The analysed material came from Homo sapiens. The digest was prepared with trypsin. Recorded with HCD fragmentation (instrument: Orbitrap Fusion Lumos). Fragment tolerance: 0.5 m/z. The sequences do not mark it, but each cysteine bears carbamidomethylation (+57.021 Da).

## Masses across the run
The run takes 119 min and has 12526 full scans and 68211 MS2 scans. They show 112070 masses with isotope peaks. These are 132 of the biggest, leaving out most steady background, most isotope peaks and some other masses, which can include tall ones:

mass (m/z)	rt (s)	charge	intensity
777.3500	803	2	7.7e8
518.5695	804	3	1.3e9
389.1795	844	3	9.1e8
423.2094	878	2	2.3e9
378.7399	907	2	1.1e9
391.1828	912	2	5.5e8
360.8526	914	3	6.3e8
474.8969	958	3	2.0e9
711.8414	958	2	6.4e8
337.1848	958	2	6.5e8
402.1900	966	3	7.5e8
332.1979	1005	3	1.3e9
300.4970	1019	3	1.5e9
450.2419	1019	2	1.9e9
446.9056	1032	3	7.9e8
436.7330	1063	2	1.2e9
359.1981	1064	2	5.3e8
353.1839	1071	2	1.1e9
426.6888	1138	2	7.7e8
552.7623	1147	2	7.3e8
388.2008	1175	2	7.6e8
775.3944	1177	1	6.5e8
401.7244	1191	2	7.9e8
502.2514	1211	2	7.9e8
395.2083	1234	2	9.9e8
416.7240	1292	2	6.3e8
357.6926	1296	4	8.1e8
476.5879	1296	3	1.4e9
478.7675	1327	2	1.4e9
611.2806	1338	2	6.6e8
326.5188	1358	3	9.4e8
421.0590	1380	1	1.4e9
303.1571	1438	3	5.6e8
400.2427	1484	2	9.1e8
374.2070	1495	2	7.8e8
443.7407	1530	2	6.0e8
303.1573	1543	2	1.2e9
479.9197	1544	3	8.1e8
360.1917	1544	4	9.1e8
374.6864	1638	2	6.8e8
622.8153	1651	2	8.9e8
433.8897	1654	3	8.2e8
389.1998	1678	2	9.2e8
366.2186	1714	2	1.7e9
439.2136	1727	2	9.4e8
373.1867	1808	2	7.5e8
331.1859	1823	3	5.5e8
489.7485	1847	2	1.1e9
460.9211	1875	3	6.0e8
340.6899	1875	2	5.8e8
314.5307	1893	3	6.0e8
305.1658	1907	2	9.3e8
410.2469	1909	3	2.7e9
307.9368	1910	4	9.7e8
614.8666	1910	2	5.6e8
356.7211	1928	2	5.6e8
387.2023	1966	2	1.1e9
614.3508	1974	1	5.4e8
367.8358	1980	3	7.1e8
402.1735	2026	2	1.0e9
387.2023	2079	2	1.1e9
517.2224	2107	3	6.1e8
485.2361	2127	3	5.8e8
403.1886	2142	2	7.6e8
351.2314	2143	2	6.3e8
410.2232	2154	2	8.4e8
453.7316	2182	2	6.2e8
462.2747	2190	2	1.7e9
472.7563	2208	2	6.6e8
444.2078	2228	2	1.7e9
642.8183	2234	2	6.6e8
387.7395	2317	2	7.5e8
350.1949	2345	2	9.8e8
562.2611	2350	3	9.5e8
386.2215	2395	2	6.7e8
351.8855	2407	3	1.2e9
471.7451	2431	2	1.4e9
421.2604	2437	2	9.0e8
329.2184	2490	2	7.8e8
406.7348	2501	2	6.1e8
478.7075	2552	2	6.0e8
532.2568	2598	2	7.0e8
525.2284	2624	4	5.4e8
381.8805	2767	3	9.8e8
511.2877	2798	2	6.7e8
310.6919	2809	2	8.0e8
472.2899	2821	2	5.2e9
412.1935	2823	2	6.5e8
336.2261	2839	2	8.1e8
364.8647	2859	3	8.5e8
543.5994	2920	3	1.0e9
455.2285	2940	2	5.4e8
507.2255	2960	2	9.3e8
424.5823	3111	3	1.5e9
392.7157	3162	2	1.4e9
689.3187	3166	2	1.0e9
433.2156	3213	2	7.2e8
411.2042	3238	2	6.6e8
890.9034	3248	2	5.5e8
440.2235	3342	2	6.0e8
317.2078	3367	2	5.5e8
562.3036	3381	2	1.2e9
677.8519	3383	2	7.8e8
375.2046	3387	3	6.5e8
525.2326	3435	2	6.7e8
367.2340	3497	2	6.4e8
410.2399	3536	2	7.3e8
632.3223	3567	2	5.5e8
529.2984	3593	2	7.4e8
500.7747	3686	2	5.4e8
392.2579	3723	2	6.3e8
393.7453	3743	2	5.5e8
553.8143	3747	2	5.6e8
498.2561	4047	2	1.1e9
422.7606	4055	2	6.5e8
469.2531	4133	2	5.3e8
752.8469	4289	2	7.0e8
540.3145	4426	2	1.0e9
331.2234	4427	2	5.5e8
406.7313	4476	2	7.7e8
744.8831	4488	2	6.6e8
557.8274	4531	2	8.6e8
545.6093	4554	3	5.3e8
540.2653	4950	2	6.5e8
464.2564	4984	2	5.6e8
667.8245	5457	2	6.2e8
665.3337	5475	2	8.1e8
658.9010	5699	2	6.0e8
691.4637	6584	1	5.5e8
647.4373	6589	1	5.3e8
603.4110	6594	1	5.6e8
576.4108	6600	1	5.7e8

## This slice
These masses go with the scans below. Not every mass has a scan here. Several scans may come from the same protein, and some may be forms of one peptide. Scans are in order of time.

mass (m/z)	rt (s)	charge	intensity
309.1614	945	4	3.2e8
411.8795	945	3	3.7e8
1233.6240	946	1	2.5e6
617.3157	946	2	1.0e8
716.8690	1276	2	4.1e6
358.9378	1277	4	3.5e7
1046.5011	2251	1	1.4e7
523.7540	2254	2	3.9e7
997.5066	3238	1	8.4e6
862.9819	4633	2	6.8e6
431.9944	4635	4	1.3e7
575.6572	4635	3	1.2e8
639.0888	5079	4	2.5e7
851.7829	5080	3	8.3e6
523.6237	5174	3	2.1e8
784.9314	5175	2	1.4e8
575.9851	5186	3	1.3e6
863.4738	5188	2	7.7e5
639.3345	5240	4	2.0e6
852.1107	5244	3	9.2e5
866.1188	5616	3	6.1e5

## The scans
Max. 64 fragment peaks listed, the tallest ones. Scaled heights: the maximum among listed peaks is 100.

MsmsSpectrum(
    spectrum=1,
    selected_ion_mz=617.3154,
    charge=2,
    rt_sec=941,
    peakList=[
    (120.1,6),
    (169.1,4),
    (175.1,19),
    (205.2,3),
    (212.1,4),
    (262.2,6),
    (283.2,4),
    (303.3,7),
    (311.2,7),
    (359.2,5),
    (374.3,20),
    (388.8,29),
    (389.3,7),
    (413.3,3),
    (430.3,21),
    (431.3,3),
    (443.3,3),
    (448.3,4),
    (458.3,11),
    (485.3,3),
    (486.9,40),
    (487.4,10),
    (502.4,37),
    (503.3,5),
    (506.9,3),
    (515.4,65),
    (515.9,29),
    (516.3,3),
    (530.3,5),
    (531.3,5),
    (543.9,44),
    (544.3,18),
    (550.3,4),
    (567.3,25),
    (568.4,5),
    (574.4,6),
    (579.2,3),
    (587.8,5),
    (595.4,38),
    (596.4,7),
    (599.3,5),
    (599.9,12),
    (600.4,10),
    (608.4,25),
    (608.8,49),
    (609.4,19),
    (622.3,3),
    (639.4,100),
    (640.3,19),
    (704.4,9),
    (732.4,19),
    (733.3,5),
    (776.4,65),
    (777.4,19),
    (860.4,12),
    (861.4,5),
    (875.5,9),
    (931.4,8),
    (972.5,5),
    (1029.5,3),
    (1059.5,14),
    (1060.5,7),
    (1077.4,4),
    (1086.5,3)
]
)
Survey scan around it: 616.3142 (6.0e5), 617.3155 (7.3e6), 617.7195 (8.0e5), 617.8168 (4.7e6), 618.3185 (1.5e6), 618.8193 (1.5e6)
Suggested sequence: FGGPVHHQAQR
Reliability: confident, 99%
Source protein: ELAV-like protein 1 (ELAVL1, Q15717)
What each peak is: y1 at 175.1, y2 at 303.3, y3 at 374.3, y4 at 502.4, y5 at 639.4, y6 at 776.4, y6^2 at 388.8, y7 at 875.5, y8 at 972.5, y8^2 at 486.9, y9 at 1029.5, y9^2 at 515.4, y10 at 1086.5, y10^2 at 543.9, b2 at 205.2, b3 at 262.2, b4 at 359.2, b5 at 458.3, b6 at 595.4, b7 at 732.4, b8 at 860.4, b9 at 931.4, b10 at 1059.5, y4-NH3 at 485.3, y5-NH3 at 622.3, a5 at 430.3, a6 at 567.3, a7 at 704.4, precursor-H2O^2 at 608.4, y4 iso1 at 503.3, b6 iso1 at 596.4, y5 iso1 at 640.3, b7 iso1 at 733.3, y6 iso1 at 777.4, b8 iso1 at 861.4, b10 iso1 at 1060.5

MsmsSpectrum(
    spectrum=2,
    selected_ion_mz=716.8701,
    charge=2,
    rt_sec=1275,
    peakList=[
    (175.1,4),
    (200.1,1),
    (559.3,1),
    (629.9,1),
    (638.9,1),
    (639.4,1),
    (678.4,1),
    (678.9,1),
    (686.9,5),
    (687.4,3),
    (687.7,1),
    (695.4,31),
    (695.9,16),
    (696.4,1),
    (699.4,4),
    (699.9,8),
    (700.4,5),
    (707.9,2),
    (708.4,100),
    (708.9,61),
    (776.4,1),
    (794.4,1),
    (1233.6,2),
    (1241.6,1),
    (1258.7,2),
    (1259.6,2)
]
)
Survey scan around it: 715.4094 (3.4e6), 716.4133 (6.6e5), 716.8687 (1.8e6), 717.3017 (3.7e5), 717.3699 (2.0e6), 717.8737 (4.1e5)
Suggested sequence: [+43.0058]-RFGGPVHHQAQR
Reliability: doubtful, 35%
Other contenders: something unlisted (leaning, 65%)
Source protein: ELAV-like protein 1 (ELAVL1, Q15717), if the peptide is right
What each peak is: y1 at 175.1, b1 at 200.1, b7 at 794.4, b11 at 1258.7, b11-NH3 at 1241.6, precursor-H2O^2 at 707.9, b11 iso1 at 1259.6

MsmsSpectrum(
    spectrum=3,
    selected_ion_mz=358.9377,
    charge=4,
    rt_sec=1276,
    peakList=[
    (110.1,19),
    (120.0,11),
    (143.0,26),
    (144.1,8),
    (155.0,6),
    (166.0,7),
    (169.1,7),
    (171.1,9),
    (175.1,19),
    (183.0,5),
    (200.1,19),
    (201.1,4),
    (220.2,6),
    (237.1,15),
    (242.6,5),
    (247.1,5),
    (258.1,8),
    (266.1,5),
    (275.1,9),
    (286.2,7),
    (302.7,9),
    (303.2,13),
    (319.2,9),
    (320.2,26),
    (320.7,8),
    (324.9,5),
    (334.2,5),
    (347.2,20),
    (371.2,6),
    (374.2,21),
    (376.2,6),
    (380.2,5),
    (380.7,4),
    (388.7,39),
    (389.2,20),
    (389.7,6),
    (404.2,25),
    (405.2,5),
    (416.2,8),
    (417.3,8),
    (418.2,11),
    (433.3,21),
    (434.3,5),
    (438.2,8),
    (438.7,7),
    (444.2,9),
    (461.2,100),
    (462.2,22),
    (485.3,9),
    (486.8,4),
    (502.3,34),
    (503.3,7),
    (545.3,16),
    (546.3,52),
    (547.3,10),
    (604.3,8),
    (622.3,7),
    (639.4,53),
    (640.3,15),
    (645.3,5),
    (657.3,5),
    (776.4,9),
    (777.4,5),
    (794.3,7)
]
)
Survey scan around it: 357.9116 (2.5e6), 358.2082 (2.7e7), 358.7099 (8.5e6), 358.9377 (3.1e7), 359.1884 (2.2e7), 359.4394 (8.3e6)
Relative to scan 1, this peptide measures about 199.11 Da heavier. The peaks in common include that scan's y1, y2, y3, y4, y5, y6, y6^2 and y8^2. Moved by the same mass: scan 1's b2 to 404.2 (b3 here), b3 to 461.2 (b4 here), b5 to 657.3 (b6 here), b6 to 794.3 (b7 here).
Suggested sequence: [+43.0058]-RFGGPVHHQAQR
Reliability: leaning, 80%
Other contenders: something unlisted (doubtful, 20%)
Source protein: ELAV-like protein 1 (ELAVL1, Q15717), if the peptide is right
What each peak is: y1 at 175.1, y2 at 303.2, y3 at 374.2, y4 at 502.3, y5 at 639.4, y6 at 776.4, y6^2 at 388.7, y7^2 at 438.2, y8^2 at 486.8, b1 at 200.1, b2 at 347.2, b3 at 404.2, b4 at 461.2, b6 at 657.3, b7 at 794.3, y2-NH3 at 286.2, y4-NH3 at 485.3, y5-NH3 at 622.3, b4-NH3 at 444.2, a2 at 319.2, a3 at 376.2, a4 at 433.3, y5^2 or b6-H2O^2 at 320.2, imm(H) at 110.1, imm(F) at 120.0, b3 iso1 at 405.2, b4 iso1 at 462.2, y4 iso1 at 503.3, y5 iso1 at 640.3

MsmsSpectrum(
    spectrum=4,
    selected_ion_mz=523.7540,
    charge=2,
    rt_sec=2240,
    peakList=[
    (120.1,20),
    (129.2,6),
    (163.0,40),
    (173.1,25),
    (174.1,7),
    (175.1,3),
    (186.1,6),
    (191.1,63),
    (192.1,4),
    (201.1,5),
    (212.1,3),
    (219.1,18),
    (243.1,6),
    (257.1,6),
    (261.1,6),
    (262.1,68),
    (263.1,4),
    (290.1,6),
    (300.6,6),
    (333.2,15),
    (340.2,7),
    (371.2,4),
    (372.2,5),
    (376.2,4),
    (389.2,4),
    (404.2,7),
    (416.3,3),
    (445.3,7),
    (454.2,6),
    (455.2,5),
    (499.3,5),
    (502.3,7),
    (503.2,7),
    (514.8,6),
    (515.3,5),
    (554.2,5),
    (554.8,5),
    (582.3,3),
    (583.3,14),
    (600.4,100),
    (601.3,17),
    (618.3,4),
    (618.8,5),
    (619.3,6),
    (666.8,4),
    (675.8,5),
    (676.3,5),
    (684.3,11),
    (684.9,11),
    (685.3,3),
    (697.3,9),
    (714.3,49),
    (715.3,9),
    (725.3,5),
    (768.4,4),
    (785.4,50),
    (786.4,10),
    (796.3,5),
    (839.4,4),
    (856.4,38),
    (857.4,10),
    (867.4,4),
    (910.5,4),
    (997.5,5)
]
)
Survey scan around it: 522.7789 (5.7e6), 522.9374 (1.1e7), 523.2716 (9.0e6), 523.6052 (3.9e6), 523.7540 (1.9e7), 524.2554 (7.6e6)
Suggested sequence: [+43.0058]-FAANPNQNK
Reliability: fairly confident, 90%
Source protein: ELAV-like protein 1 (ELAVL1, Q15717)
What each peak is: y2 at 261.1, y3 at 389.2, y4 at 503.2, y5 at 600.4, y5^2 at 300.6, y6 at 714.3, y7 at 785.4, y8 at 856.4, b1 at 191.1, b2 at 262.1, b3 at 333.2, b7 at 786.4, y1-H2O at 129.2, y2-H2O at 243.1, y3-H2O at 371.2, y3-NH3 at 372.2, y5-H2O at 582.3, y5-NH3 at 583.3, y6-NH3 at 697.3, y8-NH3 at 839.4, a1 at 163.0, precursor-H2O^2 at 514.8, imm(F) at 120.1, y5 iso1 at 601.3, y6 iso1 at 715.3, y8 iso1 at 857.4

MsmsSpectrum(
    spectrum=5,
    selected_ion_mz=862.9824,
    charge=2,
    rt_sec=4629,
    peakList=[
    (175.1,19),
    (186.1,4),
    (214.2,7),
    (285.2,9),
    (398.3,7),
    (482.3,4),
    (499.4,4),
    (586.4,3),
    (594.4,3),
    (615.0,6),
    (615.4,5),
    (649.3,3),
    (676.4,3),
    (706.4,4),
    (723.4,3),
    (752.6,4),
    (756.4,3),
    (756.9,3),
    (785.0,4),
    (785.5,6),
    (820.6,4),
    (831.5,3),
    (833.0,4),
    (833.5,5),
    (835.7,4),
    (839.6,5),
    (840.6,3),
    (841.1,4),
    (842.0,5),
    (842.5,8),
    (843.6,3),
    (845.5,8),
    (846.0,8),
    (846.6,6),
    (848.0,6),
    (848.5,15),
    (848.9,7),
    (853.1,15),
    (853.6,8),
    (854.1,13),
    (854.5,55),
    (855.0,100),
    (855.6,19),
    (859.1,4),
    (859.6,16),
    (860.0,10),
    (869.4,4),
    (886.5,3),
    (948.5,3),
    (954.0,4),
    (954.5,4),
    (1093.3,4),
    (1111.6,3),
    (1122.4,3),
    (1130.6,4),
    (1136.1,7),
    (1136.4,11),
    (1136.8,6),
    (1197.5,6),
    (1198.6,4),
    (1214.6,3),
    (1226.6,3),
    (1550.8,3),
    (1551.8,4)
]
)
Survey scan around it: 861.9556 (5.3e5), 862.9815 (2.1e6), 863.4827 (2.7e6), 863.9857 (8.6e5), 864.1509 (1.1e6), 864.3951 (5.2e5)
Suggested sequence: NVALLSQLYHSPARR
Reliability: confident, 99%
Source protein: ELAV-like protein 1 (ELAVL1, Q15717)
What each peak is: y1 at 175.1, y4 at 499.4, y5 at 586.4, y6 at 723.4, y7 at 886.5, y10 at 1214.6, y13^2 at 756.4, b2 at 214.2, b3 at 285.2, b4 at 398.3, b8 at 839.6, b11 at 1226.6, b14 at 1550.8, y4-NH3 at 482.3, y6-NH3 at 706.4, y7-NH3 at 869.4, a2 at 186.1, b8 iso1 at 840.6

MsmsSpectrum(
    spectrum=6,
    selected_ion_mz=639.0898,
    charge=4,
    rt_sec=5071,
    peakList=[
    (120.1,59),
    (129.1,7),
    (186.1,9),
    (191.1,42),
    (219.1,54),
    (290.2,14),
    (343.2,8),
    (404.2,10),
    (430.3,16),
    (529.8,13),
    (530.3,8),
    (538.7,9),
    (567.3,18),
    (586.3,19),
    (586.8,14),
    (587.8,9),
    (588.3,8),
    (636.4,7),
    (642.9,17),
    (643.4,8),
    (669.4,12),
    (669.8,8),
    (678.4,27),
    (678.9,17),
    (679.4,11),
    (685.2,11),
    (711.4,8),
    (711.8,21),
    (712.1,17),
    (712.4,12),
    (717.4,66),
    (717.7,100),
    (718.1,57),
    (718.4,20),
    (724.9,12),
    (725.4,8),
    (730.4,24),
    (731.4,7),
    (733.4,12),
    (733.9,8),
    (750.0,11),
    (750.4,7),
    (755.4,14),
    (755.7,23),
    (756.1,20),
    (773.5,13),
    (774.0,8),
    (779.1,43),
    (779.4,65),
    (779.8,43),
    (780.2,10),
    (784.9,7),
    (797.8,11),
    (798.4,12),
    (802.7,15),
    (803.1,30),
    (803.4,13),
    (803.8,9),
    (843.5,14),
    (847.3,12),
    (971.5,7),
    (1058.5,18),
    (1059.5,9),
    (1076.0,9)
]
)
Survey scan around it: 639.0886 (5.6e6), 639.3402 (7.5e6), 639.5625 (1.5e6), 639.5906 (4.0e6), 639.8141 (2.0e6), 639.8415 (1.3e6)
Suggested sequence: FAANPNQNKNVALLSQLYHSPAR
Reliability: confident, 99%
Source protein: ELAV-like protein 1 (ELAVL1, Q15717)
What each peak is: y3 at 343.2, y4 at 430.3, y5 at 567.3, y6 at 730.4, y7 at 843.5, y8 at 971.5, y9 at 1058.5, y9^2 at 529.8, y10^2 at 586.3, y11^2 at 642.9, y12^2 at 678.4, y14^2 at 784.9, y18^3 at 685.2, y19^2 at 1076.0, y19^3 at 717.7, y20^3 at 755.7, y21^3 at 779.4, y22^3 at 803.1, b2 at 219.1, b3 at 290.2, b4 at 404.2, y12-H2O^2 at 669.4, b7-H2O at 725.4, a2 at 191.1, imm(F) at 120.1, y6 iso1 at 731.4, y9 iso1 at 1059.5

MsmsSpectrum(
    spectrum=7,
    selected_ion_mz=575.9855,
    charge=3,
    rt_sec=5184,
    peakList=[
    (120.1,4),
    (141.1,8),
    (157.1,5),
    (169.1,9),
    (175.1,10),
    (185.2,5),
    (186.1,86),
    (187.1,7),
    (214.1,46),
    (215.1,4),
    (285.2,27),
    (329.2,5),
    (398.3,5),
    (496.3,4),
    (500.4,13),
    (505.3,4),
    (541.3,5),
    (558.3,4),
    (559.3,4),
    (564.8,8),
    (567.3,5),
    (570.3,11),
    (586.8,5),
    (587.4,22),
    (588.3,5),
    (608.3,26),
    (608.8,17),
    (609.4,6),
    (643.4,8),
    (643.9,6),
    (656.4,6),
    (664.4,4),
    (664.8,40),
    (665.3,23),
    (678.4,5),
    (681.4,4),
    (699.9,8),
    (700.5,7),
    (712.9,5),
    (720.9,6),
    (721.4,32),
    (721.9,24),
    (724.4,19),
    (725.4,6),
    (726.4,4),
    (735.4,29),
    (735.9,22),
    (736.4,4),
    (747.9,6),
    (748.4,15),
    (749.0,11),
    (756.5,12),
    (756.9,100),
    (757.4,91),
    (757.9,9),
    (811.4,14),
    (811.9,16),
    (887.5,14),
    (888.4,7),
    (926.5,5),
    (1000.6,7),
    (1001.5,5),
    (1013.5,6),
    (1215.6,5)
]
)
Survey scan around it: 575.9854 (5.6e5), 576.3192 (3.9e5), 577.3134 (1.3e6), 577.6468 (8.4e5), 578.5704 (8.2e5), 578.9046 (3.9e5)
Compared with scan 5, the neutral mass is about 0.98 Da heavier. The peaks in common include that scan's b2, b3, b4 and y1.
Suggested sequence: NVALLSQLYHSPAR[+0.9840]R
Reliability: fairly confident, 85%
Other contenders: something unlisted (doubtful, 15%)
Source protein: ELAV-like protein 1 (ELAVL1, Q15717)
What each peak is: y1 at 175.1, y4 at 500.4, y5 at 587.4, y6 at 724.4, y7 at 887.5, y8 at 1000.6, y9^2 at 564.8, y10 at 1215.6, y10^2 at 608.3, y11^2 at 664.8, y12^2 at 721.4, y13^2 at 756.9, b2 at 214.1, b3 at 285.2, b4 at 398.3, y1-H2O at 157.1, y13-H2O^2 at 747.9, a2 at 186.1, y5 iso1 at 588.3, y6 iso1 at 725.4, y7 iso1 at 888.4, y8 iso1 at 1001.5

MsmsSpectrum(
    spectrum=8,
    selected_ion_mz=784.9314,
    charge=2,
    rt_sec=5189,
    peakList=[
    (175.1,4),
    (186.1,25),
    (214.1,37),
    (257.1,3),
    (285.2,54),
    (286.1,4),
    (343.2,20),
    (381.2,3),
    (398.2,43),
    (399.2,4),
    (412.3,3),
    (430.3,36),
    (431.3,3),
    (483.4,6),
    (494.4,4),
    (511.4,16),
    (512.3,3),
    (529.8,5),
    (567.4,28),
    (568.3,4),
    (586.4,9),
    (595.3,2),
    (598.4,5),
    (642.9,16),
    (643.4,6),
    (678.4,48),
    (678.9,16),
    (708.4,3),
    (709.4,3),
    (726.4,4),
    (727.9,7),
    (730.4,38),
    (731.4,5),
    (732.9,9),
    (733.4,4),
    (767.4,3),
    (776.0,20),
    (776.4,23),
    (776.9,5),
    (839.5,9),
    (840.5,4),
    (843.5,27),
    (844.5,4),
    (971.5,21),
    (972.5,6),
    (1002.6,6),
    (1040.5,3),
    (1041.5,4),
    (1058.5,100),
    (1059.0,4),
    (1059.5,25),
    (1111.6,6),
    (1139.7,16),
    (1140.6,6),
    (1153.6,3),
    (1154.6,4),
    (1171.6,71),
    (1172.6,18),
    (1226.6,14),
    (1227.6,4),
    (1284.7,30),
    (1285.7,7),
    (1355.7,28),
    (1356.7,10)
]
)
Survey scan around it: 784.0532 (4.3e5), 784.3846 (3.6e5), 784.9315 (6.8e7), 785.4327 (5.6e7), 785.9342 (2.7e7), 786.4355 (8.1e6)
Compared with scan 5, this peptide measures about 156.10 Da lighter. Recurring here: scan 5's b2, b3, b4, b8, b11 and y1. Shifted by that mass: that scan's y4 to 343.2 (y3 here), y5 to 430.3 (y4 here), y6 to 567.4 (y5 here), y7 to 730.4 (y6 here), y10 to 1058.5 (y9 here).
Suggested sequence: NVALLSQLYHSPAR
Reliability: confident, 99%
Source protein: ELAV-like protein 1 (ELAVL1, Q15717)
What each peak is: y1 at 175.1, y3 at 343.2, y4 at 430.3, y5 at 567.4, y6 at 730.4, y7 at 843.5, y8 at 971.5, y9 at 1058.5, y9^2 at 529.8, y10 at 1171.6, y10^2 at 586.4, y11 at 1284.7, y11^2 at 642.9, y12 at 1355.7, y12^2 at 678.4, y13^2 at 727.9, b2 at 214.1, b3 at 285.2, b4 at 398.2, b5 at 511.4, b6 at 598.4, b7 at 726.4, b8 at 839.5, b9 at 1002.6, b10 at 1139.7, b11 at 1226.6, y4-H2O at 412.3, y9-H2O at 1040.5, y9-NH3 at 1041.5, y10-H2O at 1153.6, y10-NH3 at 1154.6, b4-NH3 at 381.2, b5-NH3 at 494.4, b7-H2O at 708.4, a2 at 186.1, a3 at 257.1, a5 at 483.4, a10 at 1111.6, precursor-H2O^2 at 776.0, b4 iso1 at 399.2, y4 iso1 at 431.3, b5 iso1 at 512.3, y5 iso1 at 568.3, y6 iso1 at 731.4, b8 iso1 at 840.5, y7 iso1 at 844.5, y8 iso1 at 972.5, b10 iso1 at 1140.6, y10 iso1 at 1172.6, b11 iso1 at 1227.6, y11 iso1 at 1285.7, y12 iso1 at 1356.7

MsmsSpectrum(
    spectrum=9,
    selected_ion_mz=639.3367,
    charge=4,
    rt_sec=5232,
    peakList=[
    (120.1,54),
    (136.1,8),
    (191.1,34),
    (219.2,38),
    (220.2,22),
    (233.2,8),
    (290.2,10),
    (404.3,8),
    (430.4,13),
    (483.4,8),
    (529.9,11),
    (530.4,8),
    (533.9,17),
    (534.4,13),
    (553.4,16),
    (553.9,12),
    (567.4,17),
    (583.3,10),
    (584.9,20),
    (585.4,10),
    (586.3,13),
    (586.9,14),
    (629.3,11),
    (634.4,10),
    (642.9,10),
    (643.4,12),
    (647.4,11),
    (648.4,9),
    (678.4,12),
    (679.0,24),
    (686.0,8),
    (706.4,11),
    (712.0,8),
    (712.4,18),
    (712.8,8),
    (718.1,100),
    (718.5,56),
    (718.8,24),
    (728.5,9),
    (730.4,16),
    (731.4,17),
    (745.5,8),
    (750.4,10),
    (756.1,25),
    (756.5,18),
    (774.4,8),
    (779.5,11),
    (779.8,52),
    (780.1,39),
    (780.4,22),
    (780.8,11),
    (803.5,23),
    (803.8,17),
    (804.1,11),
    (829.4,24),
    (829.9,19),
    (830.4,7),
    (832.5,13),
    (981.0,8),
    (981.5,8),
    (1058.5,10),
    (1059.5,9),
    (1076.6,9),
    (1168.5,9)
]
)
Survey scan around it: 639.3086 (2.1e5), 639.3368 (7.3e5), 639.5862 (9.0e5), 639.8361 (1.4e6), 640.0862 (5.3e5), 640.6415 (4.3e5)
Suggested sequence: FAANPNQNKNVALLSQ[+0.9840]LYHSPAR
Reliability: doubtful, 20%
Other contenders: FAANPN[+0.9840]QNKNVALLSQLYHSPAR (doubtful, 15%); FAANPNQN[+0.9840]KNVALLSQLYHSPAR (doubtful, 15%); FAANPNQNKN[+0.9840]VALLSQLYHSPAR (doubtful, 15%); something unlisted (doubtful, 35%)
Source protein: ELAV-like protein 1 (ELAVL1, Q15717), if the peptide is right
What each peak is under the best match: y4 at 430.4, y5 at 567.4, y6 at 730.4, y9^2 at 530.4, y10^2 at 586.9, y11^2 at 643.4, y12^2 at 679.0, y13^2 at 728.5, y19^2 at 1076.6, y19^3 at 718.1, y20^3 at 756.1, y21^2 at 1168.5, y21^3 at 779.8, y22^3 at 803.5, b2 at 219.2, b3 at 290.2, b4 at 404.3, a2 at 191.1, a8 at 829.4, imm(F) at 120.1, imm(Y) at 136.1

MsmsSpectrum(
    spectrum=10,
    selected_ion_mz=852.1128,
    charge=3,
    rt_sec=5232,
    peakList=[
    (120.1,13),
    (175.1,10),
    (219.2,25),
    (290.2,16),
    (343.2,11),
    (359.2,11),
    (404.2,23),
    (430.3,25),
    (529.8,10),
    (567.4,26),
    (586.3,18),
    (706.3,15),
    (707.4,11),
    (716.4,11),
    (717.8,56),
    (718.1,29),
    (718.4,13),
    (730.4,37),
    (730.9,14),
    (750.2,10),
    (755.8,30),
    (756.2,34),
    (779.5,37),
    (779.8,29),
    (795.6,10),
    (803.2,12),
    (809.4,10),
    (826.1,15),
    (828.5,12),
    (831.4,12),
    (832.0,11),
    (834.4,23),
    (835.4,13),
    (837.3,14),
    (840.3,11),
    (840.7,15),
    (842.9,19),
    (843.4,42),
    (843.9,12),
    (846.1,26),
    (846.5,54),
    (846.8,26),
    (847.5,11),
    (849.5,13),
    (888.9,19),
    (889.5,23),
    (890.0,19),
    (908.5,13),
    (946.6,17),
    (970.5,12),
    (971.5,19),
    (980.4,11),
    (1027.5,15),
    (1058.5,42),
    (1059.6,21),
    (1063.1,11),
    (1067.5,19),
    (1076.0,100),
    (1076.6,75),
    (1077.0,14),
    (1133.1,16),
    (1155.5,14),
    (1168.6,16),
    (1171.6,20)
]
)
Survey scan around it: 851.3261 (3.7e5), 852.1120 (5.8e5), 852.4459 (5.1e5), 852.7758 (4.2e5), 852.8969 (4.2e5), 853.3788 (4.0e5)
Relative to scan 6, this peptide measures about 0.99 Da heavier. The peaks in common include scan 6's y8, y9, y9^2, y10^2, y19^2, y19^3, y20^3 and y21^3.
Suggested sequence: FAANPNQNKN[+0.9840]VALLSQLYHSPAR
Reliability: leaning, 80%
Other contenders: FAANPNQN[+0.9840]KNVALLSQLYHSPAR (doubtful, 5%)
Source protein: ELAV-like protein 1 (ELAVL1, Q15717)
What each peak is under the best match: y1 at 175.1, y3 at 343.2, y4 at 430.3, y5 at 567.4, y6 at 730.4, y7 at 843.4, y8 at 971.5, y9 at 1058.5, y9^2 at 529.8, y10 at 1171.6, y10^2 at 586.3, y15^2 at 849.5, y17^2 at 970.5, y18^2 at 1027.5, y19^2 at 1076.0, y19^3 at 717.8, y20^2 at 1133.1, y20^3 at 756.2, y21^2 at 1168.6, y21^3 at 779.5, b2 at 219.2, b3 at 290.2, b4 at 404.2, b19^2 at 1063.1, precursor-H2O^3 at 846.5, imm(F) at 120.1, y9 iso1 at 1059.6

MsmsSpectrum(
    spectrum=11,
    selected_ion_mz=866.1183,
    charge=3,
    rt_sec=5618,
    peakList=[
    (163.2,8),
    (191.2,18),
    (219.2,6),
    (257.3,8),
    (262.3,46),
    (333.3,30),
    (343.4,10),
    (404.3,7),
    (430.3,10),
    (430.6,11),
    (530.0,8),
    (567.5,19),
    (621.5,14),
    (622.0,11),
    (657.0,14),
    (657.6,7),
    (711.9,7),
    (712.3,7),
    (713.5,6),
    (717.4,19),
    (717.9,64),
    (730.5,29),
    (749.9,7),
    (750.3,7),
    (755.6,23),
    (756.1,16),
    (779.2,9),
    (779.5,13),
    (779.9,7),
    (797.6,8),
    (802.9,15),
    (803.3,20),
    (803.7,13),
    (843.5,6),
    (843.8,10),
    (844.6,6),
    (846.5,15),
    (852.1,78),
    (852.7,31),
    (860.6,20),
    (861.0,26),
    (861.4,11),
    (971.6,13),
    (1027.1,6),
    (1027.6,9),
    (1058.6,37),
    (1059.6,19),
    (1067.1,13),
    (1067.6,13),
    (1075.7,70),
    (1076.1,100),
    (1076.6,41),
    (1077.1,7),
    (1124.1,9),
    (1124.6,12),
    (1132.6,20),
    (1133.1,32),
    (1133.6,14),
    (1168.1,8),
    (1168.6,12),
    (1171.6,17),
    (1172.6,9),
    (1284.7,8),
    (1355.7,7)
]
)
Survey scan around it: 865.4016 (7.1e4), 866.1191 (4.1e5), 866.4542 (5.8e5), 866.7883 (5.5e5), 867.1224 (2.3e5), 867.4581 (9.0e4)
Relative to scan 6, this peptide measures about 43.00 Da heavier. The peaks in common include that scan's y7, y8, y9, y9^2, y19^2, y20^3, y21^3 and y22^3. Shifted by that mass: scan 6's b2 to 262.3, b3 to 333.3.
Suggested sequence: [+43.0058]-FAANPNQNKNVALLSQLYHSPAR
Reliability: fairly confident, 85%
Other contenders: something unlisted (doubtful, 15%)
Source protein: ELAV-like protein 1 (ELAVL1, Q15717)
What each peak is: y3 at 343.4, y4 at 430.6, y5 at 567.5, y6 at 730.5, y7 at 843.8, y8 at 971.6, y9 at 1058.6, y9^2 at 530.0, y10 at 1171.6, y11 at 1284.7, y12 at 1355.7, y18^2 at 1027.1, y19^2 at 1075.7, y20^2 at 1132.6, y20^3 at 755.6, y21^3 at 779.5, y22^3 at 803.3, b1 at 191.2, b2 at 262.3, b3 at 333.3, b11^2 at 621.5, b12^2 at 657.0, b10-H2O at 1124.6, a1 at 163.2, precursor-H2O^3 at 860.6, y7 iso1 at 844.6, y9 iso1 at 1059.6, y10 iso1 at 1172.6

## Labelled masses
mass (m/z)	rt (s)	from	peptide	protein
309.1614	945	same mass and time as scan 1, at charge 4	FGGPVHHQAQR	ELAVL1
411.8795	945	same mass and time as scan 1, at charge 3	FGGPVHHQAQR	ELAVL1
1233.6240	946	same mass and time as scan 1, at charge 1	FGGPVHHQAQR	ELAVL1
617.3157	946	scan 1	FGGPVHHQAQR	ELAVL1
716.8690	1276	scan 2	[+43.0058]-RFGGPVHHQAQR (only a guess)	ELAVL1, if the peptide is right
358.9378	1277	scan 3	[+43.0058]-RFGGPVHHQAQR (uncertain)	ELAVL1, if the peptide is right
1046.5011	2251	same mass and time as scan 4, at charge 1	[+43.0058]-FAANPNQNK	ELAVL1
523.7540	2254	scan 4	[+43.0058]-FAANPNQNK	ELAVL1
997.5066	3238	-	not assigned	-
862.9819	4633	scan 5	NVALLSQLYHSPARR	ELAVL1
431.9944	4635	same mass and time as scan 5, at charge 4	NVALLSQLYHSPARR	ELAVL1
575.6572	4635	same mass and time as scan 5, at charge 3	NVALLSQLYHSPARR	ELAVL1
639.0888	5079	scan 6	FAANPNQNKNVALLSQLYHSPAR	ELAVL1
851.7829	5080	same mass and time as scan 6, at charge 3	FAANPNQNKNVALLSQLYHSPAR	ELAVL1
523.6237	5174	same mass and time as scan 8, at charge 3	NVALLSQLYHSPAR	ELAVL1
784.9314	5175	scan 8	NVALLSQLYHSPAR	ELAVL1
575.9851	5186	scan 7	NVALLSQLYHSPAR[+0.9840]R	ELAVL1
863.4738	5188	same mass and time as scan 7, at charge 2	NVALLSQLYHSPAR[+0.9840]R	ELAVL1
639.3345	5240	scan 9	FAANPNQNKNVALLSQ[+0.9840]LYHSPAR (only a guess)	ELAVL1, if the peptide is right
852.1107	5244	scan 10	FAANPNQNKN[+0.9840]VALLSQLYHSPAR (site uncertain)	ELAVL1
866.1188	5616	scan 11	[+43.0058]-FAANPNQNKNVALLSQLYHSPAR	ELAVL1

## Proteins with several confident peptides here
- Scans 1, 4, 5, 6, 7, 8, 10 and 11: 5 peptides of ELAV-like protein 1 (ELAVL1, Q15717). These scans cover residues 183-217 of its 326 residues. Scans 2, 3 and 9 may belong here too.